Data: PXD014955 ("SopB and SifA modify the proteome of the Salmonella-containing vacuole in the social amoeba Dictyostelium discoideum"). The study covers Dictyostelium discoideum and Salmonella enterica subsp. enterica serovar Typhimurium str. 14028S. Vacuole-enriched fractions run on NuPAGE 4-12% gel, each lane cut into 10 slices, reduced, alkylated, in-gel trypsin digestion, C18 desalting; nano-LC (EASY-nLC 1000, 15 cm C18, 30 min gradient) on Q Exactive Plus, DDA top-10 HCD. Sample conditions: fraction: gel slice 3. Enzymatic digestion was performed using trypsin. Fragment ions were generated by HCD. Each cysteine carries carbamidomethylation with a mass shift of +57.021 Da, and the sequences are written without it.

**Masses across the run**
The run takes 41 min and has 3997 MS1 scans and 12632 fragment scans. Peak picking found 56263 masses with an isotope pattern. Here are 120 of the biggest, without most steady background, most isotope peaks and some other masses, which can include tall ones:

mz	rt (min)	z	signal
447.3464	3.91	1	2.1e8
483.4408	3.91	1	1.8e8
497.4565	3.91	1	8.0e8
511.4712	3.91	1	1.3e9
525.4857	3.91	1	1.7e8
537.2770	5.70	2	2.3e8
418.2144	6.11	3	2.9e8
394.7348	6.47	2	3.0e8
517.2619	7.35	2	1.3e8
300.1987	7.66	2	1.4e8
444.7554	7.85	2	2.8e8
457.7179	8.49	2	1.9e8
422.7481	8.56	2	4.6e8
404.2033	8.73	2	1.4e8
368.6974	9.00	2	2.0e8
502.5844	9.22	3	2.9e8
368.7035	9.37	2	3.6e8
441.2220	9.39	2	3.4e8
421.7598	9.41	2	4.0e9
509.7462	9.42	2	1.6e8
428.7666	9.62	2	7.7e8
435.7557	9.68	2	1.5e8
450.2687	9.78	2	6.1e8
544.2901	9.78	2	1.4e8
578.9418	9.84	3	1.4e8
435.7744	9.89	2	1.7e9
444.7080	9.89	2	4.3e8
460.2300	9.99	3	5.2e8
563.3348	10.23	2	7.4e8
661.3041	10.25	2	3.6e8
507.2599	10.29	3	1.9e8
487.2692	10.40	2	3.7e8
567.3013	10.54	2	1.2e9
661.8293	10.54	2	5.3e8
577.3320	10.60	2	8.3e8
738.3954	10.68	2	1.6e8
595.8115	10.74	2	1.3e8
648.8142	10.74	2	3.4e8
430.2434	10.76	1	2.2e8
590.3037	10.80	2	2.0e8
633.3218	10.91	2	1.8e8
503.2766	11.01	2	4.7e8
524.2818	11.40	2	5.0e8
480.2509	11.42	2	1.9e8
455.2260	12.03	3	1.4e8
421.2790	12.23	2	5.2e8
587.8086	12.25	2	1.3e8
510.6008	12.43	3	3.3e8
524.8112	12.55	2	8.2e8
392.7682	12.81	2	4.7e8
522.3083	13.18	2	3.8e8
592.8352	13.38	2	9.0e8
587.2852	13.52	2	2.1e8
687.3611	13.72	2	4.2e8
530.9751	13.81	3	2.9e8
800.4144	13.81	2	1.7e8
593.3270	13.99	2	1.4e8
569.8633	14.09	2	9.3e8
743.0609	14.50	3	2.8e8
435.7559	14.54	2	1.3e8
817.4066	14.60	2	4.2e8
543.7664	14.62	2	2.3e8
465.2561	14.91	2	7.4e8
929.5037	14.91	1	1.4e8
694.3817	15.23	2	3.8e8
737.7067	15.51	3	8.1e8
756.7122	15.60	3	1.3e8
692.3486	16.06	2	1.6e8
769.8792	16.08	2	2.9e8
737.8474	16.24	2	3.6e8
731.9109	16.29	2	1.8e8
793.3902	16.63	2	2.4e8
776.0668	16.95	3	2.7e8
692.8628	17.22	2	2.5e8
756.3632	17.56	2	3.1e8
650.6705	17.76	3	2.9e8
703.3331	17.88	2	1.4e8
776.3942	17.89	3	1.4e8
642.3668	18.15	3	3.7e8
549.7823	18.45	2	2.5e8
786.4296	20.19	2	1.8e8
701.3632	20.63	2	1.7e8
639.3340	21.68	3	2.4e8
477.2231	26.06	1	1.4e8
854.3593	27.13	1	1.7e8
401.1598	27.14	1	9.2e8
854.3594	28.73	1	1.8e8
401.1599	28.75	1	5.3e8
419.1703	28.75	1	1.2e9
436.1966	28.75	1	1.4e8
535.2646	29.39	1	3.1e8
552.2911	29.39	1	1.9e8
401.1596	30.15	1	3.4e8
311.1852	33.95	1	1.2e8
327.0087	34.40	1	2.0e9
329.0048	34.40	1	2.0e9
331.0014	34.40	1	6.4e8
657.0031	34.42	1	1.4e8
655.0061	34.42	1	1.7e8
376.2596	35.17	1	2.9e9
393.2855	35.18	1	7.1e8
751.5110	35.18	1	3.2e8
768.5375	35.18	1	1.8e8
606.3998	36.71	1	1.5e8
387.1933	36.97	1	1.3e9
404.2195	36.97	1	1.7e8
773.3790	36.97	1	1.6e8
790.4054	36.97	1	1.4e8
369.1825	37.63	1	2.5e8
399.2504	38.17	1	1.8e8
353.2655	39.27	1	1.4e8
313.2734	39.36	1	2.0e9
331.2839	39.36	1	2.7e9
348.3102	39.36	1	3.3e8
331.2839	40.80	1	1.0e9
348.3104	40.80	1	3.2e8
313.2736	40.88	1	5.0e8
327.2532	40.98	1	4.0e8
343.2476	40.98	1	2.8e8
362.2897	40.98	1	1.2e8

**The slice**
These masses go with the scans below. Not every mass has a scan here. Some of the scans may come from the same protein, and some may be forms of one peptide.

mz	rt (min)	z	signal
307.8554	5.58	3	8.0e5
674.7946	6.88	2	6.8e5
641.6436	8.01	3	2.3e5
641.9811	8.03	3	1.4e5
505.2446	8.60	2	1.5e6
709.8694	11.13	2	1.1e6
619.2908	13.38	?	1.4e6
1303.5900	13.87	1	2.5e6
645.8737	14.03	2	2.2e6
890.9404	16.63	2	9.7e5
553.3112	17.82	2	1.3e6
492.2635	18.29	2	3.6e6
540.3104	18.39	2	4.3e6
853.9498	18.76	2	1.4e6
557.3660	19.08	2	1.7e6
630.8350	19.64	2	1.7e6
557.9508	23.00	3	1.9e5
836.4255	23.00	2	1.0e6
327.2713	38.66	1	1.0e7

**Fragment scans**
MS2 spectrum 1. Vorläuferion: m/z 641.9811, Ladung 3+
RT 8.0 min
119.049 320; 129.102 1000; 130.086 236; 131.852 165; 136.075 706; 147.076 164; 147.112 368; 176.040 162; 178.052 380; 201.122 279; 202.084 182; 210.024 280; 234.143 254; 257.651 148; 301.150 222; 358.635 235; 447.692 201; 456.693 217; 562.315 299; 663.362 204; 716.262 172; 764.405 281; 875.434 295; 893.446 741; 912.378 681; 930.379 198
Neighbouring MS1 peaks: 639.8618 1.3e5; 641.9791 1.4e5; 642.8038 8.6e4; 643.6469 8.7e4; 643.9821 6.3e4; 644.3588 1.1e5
Peak annotations:
y(1) +K: 147.112
y(2) +S: 234.143
y(5) +TQV: 562.315
y(6) +T: 663.362
y(7) +T: 764.405
y(8) +E: 893.446
b(6): 716.262
b(6)++: 358.635
y(1)-H2O: 129.102
y(1)-NH3: 130.086
y(8)-H2O: 875.434
b(8)-H2O: 912.378
b(8)-H2O++: 456.693
int. TV: 201.122
Top hit: TM(ox)THNDLTVETTTQVSK with an M+2 precursor [90%]

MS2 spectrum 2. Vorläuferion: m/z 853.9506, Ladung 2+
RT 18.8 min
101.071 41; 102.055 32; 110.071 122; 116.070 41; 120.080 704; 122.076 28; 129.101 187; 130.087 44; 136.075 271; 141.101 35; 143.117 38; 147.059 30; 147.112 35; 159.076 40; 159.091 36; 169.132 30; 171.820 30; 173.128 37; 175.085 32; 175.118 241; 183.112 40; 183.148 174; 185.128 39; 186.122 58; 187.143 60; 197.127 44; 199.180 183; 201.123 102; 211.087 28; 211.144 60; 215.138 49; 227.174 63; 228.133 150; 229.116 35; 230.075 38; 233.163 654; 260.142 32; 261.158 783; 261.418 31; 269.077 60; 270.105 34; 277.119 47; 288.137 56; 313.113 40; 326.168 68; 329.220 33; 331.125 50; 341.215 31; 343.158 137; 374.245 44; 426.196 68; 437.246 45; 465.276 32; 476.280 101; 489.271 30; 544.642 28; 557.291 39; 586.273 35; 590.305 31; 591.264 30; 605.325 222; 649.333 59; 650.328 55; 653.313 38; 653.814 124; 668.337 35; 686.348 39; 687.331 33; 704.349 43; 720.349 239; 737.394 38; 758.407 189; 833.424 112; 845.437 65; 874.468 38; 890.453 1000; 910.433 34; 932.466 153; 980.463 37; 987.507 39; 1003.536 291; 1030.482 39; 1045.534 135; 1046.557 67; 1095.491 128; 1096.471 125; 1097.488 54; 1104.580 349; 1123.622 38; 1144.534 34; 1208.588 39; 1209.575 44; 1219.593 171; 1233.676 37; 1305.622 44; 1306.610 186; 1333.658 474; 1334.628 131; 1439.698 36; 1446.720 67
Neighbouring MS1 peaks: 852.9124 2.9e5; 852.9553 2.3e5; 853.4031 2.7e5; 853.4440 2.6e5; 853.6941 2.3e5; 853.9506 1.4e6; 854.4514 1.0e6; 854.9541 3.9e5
Peak annotations:
y(1) +R: 175.118
y(4) +TSI: 476.280
y(5) +E: 605.325
y(6) +D: 720.349
y(7) +L: 833.424
y(8) +G: 890.453
y(9) +I: 1003.536
y(10) +T: 1104.580
y(11) +D: 1219.593
y(12) +N: 1333.658
y(13) +I: 1446.720
b(2) +FL: 261.158
b(3) +I: 374.245
b(6) +NDT: 704.349
b(8) +IG: 874.468
b(5)-NH3: 586.273
b(6)-H2O: 686.348
b(6)-NH3: 687.331
a(2): 233.163
parent-NH3++: 845.437
int. SI-CO: 173.128
int. SI-H2O: 183.112
int. TI-CO: 187.143
int. TI-H2O: 197.127
int. LI-CO: 199.180
int. SI: 201.123
int. TI: 215.138
int. LI: 227.174
int. IN: 228.133
int. LD: 229.116
int. ND: 230.075
int. NDT-H2O: 313.113
int. NDT: 331.125
int. LIN: 341.215
int. IND: 343.158
immonium E: 102.055
immonium F: 120.080
Top hit: FLINDTIGLDETSIR [99%]

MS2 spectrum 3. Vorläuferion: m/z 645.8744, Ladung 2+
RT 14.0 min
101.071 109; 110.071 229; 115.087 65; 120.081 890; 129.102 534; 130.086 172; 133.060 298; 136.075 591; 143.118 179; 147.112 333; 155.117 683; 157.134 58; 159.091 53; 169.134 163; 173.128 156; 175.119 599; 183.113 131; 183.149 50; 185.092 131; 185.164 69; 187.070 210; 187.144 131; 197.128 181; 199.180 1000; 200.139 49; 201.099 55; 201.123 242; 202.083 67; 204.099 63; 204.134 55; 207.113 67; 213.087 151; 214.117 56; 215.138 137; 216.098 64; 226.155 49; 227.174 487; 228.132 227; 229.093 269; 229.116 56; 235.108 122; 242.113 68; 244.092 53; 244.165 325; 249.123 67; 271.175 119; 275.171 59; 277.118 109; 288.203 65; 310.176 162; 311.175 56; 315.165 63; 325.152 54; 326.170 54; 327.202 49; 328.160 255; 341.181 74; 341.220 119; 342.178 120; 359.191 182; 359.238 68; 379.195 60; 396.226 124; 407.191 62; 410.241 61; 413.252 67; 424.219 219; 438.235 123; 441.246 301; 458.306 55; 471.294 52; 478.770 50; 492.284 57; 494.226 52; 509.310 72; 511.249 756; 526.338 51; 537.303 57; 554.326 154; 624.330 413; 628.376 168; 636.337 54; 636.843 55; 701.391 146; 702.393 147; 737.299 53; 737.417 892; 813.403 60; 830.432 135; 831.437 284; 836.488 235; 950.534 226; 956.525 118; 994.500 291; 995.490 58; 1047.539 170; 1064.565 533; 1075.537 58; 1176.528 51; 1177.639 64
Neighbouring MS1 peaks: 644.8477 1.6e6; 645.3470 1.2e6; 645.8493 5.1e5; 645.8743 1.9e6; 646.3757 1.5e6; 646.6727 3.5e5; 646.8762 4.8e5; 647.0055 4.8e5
Peak annotations:
y(1) +K: 147.112
y(2) +Y: 310.176
y(3) +N: 424.219
y(4) +S: 511.249
y(5) +I: 624.330
y(6) +L: 737.417
y(7) +V: 836.488
y(8) +N: 950.534
y(9) +N: 1064.565
y(10) +L: 1177.639
b(2) +IL: 227.174
b(3) +N: 341.220
b(5) +NV: 554.326
y(1)-H2O: 129.102
y(1)-NH3: 130.086
y(3)-NH3: 407.191
y(4)-NH3: 494.226
y(7)-NH3++: 410.241
y(9)-NH3: 1047.539
b(4)-NH3: 438.235
b(5)-NH3: 537.303
a(2): 199.180
int. ISN: 315.165
int. NVL: 327.202
int. NNV: 328.160
int. LNN: 342.178
int. LNNV: 441.246
immonium Y: 136.075
Top hit: ILNNVLISNYK [99%]

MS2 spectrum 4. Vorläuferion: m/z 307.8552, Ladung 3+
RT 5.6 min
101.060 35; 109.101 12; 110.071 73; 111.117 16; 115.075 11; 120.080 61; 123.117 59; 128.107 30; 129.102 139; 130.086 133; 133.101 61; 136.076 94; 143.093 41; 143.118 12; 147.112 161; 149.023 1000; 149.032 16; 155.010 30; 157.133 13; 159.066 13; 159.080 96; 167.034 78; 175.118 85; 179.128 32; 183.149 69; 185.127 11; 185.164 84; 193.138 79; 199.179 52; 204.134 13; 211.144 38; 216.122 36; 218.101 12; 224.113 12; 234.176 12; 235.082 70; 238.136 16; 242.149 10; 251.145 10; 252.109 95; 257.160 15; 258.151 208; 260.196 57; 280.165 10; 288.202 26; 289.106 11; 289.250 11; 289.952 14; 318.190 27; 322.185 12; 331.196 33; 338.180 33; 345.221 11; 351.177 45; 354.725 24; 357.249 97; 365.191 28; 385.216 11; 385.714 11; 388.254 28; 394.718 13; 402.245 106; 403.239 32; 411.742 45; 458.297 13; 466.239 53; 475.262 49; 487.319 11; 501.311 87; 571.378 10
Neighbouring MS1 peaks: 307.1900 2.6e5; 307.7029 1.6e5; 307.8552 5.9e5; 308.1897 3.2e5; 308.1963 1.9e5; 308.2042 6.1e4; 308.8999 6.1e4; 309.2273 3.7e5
Peak annotations:
y(1) +K: 147.112
y(2) +L: 260.196
y(3) +P: 357.249
y(3)++: 179.128
y(4) +T: 458.297
y(5) +L: 571.378
y(6)++ +H: 354.725
y(7)++ +N: 411.742
b(3) +VNH: 351.177
y(1)-H2O: 129.102
y(1)-NH3: 130.086
immonium H: 110.071
Top hit: VNHLTPLK [99%]

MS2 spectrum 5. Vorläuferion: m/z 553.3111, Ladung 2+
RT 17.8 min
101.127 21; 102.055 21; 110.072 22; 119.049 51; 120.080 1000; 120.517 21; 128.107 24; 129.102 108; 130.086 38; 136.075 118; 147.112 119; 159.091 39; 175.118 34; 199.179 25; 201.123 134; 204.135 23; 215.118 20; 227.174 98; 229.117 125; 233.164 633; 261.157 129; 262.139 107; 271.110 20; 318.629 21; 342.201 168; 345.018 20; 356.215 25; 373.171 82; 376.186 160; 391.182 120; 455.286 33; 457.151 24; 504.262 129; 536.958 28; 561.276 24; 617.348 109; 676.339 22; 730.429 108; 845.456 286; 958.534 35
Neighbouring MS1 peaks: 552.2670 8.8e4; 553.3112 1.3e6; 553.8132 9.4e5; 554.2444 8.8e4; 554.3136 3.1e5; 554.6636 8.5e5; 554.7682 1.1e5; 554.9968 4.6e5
Peak annotations:
y(1) +K: 147.112
y(2) +D: 262.139
y(3) +E: 391.182
y(4) +I: 504.262
y(5) +L: 617.348
y(6) +I: 730.429
y(7) +D: 845.456
y(8) +L: 958.534
b(2) +FL: 261.157
b(3) +D: 376.186
y(1)-H2O: 129.102
y(1)-NH3: 130.086
y(3)-H2O: 373.171
a(2): 233.164
int. IL-CO: 199.179
int. LD-CO: 201.123
int. IL: 227.174
int. LD: 229.117
int. LDI: 342.201
int. LIE: 356.215
int. LDIL: 455.286
immonium E: 102.055
immonium F: 120.080
Top hit: FLDILIEDK [99%]

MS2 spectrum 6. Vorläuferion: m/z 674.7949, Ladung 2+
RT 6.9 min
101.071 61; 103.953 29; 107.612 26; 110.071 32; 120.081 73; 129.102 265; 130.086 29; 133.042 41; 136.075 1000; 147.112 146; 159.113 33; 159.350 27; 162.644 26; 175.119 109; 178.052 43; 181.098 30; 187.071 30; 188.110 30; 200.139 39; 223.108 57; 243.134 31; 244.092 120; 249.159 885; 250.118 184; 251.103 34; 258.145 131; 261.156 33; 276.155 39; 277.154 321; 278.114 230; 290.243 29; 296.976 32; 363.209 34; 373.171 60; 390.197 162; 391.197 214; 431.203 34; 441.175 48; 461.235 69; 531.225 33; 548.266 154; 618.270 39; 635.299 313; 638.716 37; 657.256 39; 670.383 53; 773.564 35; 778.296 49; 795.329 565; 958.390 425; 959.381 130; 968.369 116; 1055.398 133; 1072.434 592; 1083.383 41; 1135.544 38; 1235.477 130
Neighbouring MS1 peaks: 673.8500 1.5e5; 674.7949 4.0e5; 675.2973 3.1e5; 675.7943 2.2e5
Peak annotations:
y(1) +K: 147.112
y(2) +E: 276.155
y(3) +N: 390.197
y(4) +A: 461.235
y(5) +S: 548.266
y(6) +S: 635.299
y(7) +C: 795.329
y(8) +Y: 958.390
y(9) +N: 1072.434
b(2) +IY: 277.154
b(3) +N: 391.197
b(8): 959.381
y(1)-H2O: 129.102
y(1)-NH3: 130.086
y(2)-H2O: 258.145
y(3)-NH3: 373.171
y(6)-NH3: 618.270
y(7)-NH3: 778.296
y(9)-NH3: 1055.398
a(2): 249.159
int. NE: 244.092
int. YN-CO: 250.118
int. YN: 278.114
int. YNY: 441.175
immonium C(cam): 133.042
immonium Y: 136.075
Top hit: IYNYCSSANEK [99%]

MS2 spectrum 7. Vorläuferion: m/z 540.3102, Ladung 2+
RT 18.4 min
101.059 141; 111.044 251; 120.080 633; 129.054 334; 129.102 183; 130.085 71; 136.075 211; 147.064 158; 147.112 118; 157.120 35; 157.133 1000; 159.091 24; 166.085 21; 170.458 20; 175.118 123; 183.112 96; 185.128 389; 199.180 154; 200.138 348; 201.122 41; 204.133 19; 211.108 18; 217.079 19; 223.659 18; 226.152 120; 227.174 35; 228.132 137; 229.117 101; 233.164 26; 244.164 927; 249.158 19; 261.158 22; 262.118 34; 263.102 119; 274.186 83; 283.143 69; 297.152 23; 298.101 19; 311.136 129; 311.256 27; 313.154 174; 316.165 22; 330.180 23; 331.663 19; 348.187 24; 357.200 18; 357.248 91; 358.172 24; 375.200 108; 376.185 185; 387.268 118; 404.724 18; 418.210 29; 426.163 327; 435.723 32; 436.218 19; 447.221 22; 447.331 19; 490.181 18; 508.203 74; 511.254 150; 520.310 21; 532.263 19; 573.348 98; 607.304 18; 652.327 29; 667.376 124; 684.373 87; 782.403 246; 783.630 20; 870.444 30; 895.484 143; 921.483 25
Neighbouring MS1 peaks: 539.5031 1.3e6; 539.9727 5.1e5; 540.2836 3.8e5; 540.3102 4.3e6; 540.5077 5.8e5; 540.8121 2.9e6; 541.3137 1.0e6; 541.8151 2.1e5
Peak annotations:
y(1) +K: 147.112
y(2) +P: 244.164
y(3) +I: 357.248
y(4) +Y: 520.310
y(5) +F: 667.376
y(6) +D: 782.403
y(7) +I: 895.484
b(2) +AL: 185.128
y(1)-H2O: 129.102
y(1)-NH3: 130.085
y(2)-H2O: 226.152
a(2): 157.133
int. LI-CO: 199.180
int. ID-CO: 201.122
int. LI: 227.174
int. ID: 229.117
int. DF: 263.102
int. FY-CO: 283.143
int. FY: 311.136
int. IDF: 376.185
int. DFY: 426.163
immonium F: 120.080
immonium Y: 136.075
Top hit: ALIDFYIPK [99%]

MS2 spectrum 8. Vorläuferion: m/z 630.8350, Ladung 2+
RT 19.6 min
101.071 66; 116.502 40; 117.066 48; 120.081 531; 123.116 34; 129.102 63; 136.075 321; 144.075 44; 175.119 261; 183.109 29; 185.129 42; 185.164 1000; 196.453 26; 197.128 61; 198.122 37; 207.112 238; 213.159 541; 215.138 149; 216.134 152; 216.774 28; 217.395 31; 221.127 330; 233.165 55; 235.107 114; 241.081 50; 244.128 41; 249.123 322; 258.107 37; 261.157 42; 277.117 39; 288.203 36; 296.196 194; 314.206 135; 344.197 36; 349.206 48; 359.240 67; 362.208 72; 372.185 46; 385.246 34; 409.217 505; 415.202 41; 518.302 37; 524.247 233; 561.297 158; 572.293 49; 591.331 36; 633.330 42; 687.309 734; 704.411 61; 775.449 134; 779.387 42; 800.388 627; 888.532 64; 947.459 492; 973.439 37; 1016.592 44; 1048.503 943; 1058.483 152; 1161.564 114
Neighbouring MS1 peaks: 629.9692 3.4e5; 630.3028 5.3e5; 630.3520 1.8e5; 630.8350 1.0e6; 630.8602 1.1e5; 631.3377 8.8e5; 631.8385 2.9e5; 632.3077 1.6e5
Peak annotations:
y(1) +R: 175.119
y(3) +FS: 409.217
y(4) +D: 524.247
y(5) +Y: 687.309
y(6) +L: 800.388
y(7) +F: 947.459
y(8) +T: 1048.503
b(2) +VL: 213.159
b(3) +T: 314.206
y(9)-H2O++: 572.293
b(3)-H2O: 296.196
a(2): 185.164
int. LT-H2O: 197.128
int. FS-CO: 207.112
int. LT: 215.138
int. TF-CO: 221.127
int. FL-CO: 233.165
int. FS: 235.107
int. TF: 249.123
int. FL: 261.157
int. LTF-H2O: 344.197
int. LTF: 362.208
immonium F: 120.081
immonium Y: 136.075
Top hit: VLTFLYDFSR [99%]

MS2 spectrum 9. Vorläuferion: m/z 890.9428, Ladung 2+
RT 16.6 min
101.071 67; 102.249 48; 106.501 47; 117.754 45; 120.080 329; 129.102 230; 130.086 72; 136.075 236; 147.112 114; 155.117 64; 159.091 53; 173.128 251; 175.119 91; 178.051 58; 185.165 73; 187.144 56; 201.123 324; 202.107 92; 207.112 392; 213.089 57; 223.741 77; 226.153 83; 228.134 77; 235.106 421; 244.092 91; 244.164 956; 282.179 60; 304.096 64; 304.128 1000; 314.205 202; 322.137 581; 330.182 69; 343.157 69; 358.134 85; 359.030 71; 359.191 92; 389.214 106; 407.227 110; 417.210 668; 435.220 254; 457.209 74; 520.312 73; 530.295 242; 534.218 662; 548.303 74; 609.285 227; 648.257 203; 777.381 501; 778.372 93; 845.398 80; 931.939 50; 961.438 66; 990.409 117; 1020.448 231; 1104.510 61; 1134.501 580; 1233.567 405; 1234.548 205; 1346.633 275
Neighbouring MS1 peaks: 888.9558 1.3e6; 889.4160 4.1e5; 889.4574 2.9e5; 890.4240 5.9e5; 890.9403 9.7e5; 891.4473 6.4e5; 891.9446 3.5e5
Peak annotations:
y(1) +K: 147.112
y(2) +P: 244.164
y(3) +D: 359.191
y(5) +SY: 609.285
y(7) +PA: 777.381
y(9) +EN: 1020.448
y(10) +N: 1134.501
y(11) +V: 1233.567
b(2) +SF: 235.106
b(3) +S: 322.137
b(4) +I: 435.220
b(5) +L: 548.303
y(1)-H2O: 129.102
y(1)-NH3: 130.086
y(2)-H2O: 226.153
b(3)-H2O: 304.128
b(4)-H2O: 417.210
b(5)-H2O: 530.295
a(2): 207.112
a(4): 407.227
a(5): 520.312
int. SI-CO: 173.128
int. SI: 201.123
int. NE: 244.092
int. SIL: 314.205
int. VNE: 343.157
int. NEN: 358.134
int. PASYD: 534.218
immonium F: 120.080
immonium Y: 136.075
Top hit: SFSILVNENPASYDPK [99%]

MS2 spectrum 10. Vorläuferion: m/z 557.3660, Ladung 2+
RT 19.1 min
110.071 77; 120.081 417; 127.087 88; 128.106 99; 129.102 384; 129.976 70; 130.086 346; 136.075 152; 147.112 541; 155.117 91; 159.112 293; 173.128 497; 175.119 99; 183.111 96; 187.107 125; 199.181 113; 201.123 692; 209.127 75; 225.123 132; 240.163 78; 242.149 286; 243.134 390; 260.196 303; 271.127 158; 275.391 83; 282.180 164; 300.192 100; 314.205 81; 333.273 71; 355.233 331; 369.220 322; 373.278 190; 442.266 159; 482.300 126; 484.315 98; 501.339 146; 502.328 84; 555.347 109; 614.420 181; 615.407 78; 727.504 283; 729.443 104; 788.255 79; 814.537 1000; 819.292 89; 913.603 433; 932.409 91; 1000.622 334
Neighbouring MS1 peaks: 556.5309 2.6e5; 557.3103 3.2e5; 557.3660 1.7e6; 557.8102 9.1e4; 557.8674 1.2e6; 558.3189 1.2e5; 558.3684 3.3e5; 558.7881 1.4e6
Peak annotations:
y(1) +K: 147.112
y(2) +I: 260.196
y(3) +I: 373.278
y(4) +Q: 501.339
y(5) +L: 614.420
y(6) +L: 727.504
y(7) +S: 814.537
y(8) +V: 913.603
b(2) +LS: 201.123
b(3) +V: 300.192
y(1)-H2O: 129.102
y(1)-NH3: 130.086
y(4)-NH3: 484.315
b(2)-H2O: 183.111
b(3)-H2O: 282.180
a(2): 173.128
int. SV-CO: 159.112
int. SV: 187.107
int. LQ: 242.149
int. SLL: 314.205
int. LLQ: 355.233
int. SLLQ: 442.266
Top hit: LSVSLLQIIK [99%]

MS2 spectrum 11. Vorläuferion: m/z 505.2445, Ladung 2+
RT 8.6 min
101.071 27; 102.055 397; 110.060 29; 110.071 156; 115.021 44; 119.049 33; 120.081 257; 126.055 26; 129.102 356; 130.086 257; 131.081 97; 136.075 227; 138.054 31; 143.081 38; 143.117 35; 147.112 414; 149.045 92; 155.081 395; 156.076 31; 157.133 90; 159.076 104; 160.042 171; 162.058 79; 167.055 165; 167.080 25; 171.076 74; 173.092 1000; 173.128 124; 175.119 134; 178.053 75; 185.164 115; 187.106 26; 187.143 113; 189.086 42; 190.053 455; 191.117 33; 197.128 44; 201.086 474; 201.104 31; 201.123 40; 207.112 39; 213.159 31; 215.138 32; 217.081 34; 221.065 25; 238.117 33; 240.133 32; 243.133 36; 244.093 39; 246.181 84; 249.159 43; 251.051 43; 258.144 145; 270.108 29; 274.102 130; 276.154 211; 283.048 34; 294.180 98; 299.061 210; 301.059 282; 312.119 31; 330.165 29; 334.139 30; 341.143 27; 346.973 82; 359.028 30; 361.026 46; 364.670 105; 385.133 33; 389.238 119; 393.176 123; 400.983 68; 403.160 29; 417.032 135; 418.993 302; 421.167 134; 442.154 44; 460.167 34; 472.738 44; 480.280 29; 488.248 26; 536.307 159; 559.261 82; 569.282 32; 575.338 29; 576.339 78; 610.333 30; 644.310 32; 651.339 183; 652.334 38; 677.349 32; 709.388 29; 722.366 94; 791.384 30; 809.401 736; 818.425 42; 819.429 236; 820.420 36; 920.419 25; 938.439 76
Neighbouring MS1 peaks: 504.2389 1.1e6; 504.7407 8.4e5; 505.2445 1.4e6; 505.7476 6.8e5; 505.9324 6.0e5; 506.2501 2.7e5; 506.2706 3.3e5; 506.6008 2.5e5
Peak annotations:
y(1) +K: 147.112
y(2) +E: 276.154
y(3) +I: 389.238
y(4) +F: 536.307
y(5) +D: 651.339
y(6) +A: 722.366
y(7) +S: 809.401
y(8) +E: 938.439
b(2) +AE: 201.086
y(1)-H2O: 129.102
y(1)-NH3: 130.086
y(2)-H2O: 258.144
y(7)-H2O: 791.384
b(3)-H2O: 270.108
b(4)-H2O: 341.143
a(2): 173.092
int. SAD: 274.102
int. ADF: 334.139
int. SADF: 421.167
immonium E: 102.055
immonium F: 120.081
Top hit: AESADFIEK [99%]

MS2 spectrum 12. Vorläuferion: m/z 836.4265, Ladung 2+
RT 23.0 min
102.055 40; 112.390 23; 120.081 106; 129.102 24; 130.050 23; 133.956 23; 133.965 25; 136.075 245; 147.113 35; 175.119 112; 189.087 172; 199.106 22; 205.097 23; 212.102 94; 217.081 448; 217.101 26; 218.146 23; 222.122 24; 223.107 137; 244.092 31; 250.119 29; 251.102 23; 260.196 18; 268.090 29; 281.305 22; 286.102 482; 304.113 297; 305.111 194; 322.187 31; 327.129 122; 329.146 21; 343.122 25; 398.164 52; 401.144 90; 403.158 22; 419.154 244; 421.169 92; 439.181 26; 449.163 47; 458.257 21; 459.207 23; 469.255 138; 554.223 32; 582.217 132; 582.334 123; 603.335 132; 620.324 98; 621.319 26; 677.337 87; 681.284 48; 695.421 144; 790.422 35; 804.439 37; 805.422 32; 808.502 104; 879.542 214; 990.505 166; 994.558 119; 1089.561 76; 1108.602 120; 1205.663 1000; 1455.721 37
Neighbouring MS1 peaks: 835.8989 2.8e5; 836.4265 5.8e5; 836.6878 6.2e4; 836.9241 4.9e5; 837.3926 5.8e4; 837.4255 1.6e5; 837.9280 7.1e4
Peak annotations:
y(1) +R: 175.119
y(2) +F: 322.187
y(3) +F: 469.255
y(4) +L: 582.334
y(5) +L: 695.421
y(6) +L: 808.502
y(7) +A: 879.542
y(8) +D: 994.558
y(9) +N: 1108.602
y(10) +P: 1205.663
y(10)++: 603.335
b(2) +SE: 217.081
b(3) +S: 304.113
b(3)-H2O: 286.102
b(4)-H2O: 449.163
a(2): 189.087
int. PN: 212.102
int. SY-CO: 223.107
int. SY: 251.102
int. PND: 327.129
int. PNDA: 398.164
immonium E: 102.055
immonium F: 120.081
immonium Y: 136.075
Top hit: SESYPNDALLLFFR [99%]

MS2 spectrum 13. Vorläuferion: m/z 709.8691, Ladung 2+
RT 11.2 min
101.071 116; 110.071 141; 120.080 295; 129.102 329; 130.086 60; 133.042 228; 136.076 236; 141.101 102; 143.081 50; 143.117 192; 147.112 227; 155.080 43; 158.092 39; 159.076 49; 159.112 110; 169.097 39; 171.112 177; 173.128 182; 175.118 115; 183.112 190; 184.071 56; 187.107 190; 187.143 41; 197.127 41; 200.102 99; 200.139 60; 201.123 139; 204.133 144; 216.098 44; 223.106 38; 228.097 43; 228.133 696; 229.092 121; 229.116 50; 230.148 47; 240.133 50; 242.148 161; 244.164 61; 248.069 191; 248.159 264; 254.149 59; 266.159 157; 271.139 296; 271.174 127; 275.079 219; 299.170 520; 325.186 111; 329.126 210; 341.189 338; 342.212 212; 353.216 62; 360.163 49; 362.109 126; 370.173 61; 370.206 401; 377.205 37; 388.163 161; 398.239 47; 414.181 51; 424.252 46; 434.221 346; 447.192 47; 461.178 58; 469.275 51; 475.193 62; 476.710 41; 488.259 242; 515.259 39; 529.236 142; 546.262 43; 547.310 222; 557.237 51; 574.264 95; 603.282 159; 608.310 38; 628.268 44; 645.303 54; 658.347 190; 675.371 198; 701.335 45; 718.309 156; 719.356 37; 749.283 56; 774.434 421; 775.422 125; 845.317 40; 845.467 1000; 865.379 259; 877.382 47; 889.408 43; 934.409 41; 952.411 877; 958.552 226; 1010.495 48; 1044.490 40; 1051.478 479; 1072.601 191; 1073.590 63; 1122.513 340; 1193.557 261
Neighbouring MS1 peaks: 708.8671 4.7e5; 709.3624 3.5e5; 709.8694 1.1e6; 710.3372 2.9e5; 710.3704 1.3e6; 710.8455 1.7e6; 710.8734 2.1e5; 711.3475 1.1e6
Peak annotations:
y(1) +K: 147.112
y(2) +T: 248.159
y(3) +E: 377.205
y(4) +G: 434.221
y(5) +I: 547.310
y(6) +Q: 675.371
y(7) +V: 774.434
y(8) +A: 845.467
y(9) +I: 958.552
y(10) +N: 1072.601
b(2) +VS: 187.107
b(4) +CN: 461.178
b(5) +I: 574.264
b(6) +A: 645.303
y(1)-H2O: 129.102
y(1)-NH3: 130.086
y(2)-H2O: 230.148
y(6)-NH3: 658.347
y(11)-NH3++: 608.310
b(2)-H2O: 169.097
b(3)-H2O: 329.126
b(5)-NH3: 557.237
b(6)-NH3: 628.268
a(2): 159.112
int. NIA: 299.170
int. CNI: 388.163
int. NIAV: 398.239
int. SCNI: 475.193
immonium Q: 101.071
immonium C(cam): 133.042
Top hit: VSCNIAVQIGETK [99%]

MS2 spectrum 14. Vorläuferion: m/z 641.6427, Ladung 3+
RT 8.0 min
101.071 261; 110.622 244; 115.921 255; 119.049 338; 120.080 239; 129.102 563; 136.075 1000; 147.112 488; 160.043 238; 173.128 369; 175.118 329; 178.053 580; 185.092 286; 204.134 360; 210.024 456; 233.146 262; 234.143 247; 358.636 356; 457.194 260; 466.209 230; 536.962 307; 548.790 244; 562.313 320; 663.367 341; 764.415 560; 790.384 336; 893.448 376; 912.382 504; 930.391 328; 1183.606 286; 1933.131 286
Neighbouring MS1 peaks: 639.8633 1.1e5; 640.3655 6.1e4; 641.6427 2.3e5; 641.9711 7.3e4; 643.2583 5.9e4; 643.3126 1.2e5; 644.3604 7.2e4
Peak annotations:
y(1) +K: 147.112
y(2) +S: 234.143
y(5) +TQV: 562.313
y(6) +T: 663.367
y(7) +T: 764.415
y(8) +E: 893.448
b(6)++: 358.636
b(8) +LT: 930.391
y(1)-H2O: 129.102
b(2)-CH4SO: 185.092
b(8)-H2O: 912.382
b(8)-NH3++: 457.194
immonium Q: 101.071
Top hit: TM(ox)THNDLTVETTTQVSK with an M+1 precursor [99%]

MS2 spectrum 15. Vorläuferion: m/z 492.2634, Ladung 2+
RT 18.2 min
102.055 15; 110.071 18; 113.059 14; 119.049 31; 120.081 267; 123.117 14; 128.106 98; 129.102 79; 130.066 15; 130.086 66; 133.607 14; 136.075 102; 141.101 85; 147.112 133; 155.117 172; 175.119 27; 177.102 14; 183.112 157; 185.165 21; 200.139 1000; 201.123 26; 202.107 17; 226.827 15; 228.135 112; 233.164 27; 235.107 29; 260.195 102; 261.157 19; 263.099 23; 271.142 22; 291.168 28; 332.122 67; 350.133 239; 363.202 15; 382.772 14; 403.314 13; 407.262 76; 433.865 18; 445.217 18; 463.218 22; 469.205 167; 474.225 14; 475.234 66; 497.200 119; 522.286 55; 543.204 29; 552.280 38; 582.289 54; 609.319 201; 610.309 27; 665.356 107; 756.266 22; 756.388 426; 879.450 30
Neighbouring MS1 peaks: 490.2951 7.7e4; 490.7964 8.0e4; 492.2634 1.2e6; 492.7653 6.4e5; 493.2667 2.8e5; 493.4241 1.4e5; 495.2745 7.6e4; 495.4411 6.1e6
Peak annotations:
y(1) +K: 147.112
y(2) +I: 260.195
y(3) +F: 407.262
y(4) +D: 522.286
y(5) +S: 609.319
y(6) +F: 756.388
b(2) +NI: 228.135
y(1)-H2O: 129.102
y(1)-NH3: 130.086
a(2): 200.139
int. IF-CO: 233.164
int. FS: 235.107
int. IF: 261.157
int. DF: 263.099
int. FSD-H2O: 332.122
int. FSD: 350.133
int. IFSD: 463.218
int. FSDF: 497.200
immonium F: 120.081
Top hit: NIFSDFIK [99%]

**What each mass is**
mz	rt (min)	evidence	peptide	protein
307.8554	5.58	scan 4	VNHLTPLK	culE
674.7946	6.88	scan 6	IYNYCSSANEK	culE
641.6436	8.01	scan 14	TM(ox)THNDLTVETTTQVSK with an M+1 precursor	culE
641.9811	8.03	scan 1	TM(ox)THNDLTVETTTQVSK with an M+2 precursor	culE
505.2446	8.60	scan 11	AESADFIEK	culE
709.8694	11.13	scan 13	VSCNIAVQIGETK	culE
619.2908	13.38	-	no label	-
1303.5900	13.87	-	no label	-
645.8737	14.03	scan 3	ILNNVLISNYK	culE
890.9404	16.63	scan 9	SFSILVNENPASYDPK	culE
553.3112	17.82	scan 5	FLDILIEDK	culE
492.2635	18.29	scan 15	NIFSDFIK	culE
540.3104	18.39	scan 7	ALIDFYIPK	culE
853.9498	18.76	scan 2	FLINDTIGLDETSIR	culE
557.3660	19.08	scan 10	LSVSLLQIIK	culE
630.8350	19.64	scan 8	VLTFLYDFSR	culE
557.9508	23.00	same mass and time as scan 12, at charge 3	SESYPNDALLLFFR	culE
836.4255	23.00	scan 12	SESYPNDALLLFFR	culE
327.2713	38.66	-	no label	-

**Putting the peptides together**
- Scans 1, 2, 3, 4, 5, 6, 7, 8, 9, 10, 11, 12, 13, 14 and 15: 14 peptides of Cullin-5 (culE, Q54XF7). These scans cover residues 41-60, 76-89, 151-160, 211-219, 255-265, 272-280, 294-309, 362-377, 548-557, 594-608, 649-661 and 695-711 of its 750 residues.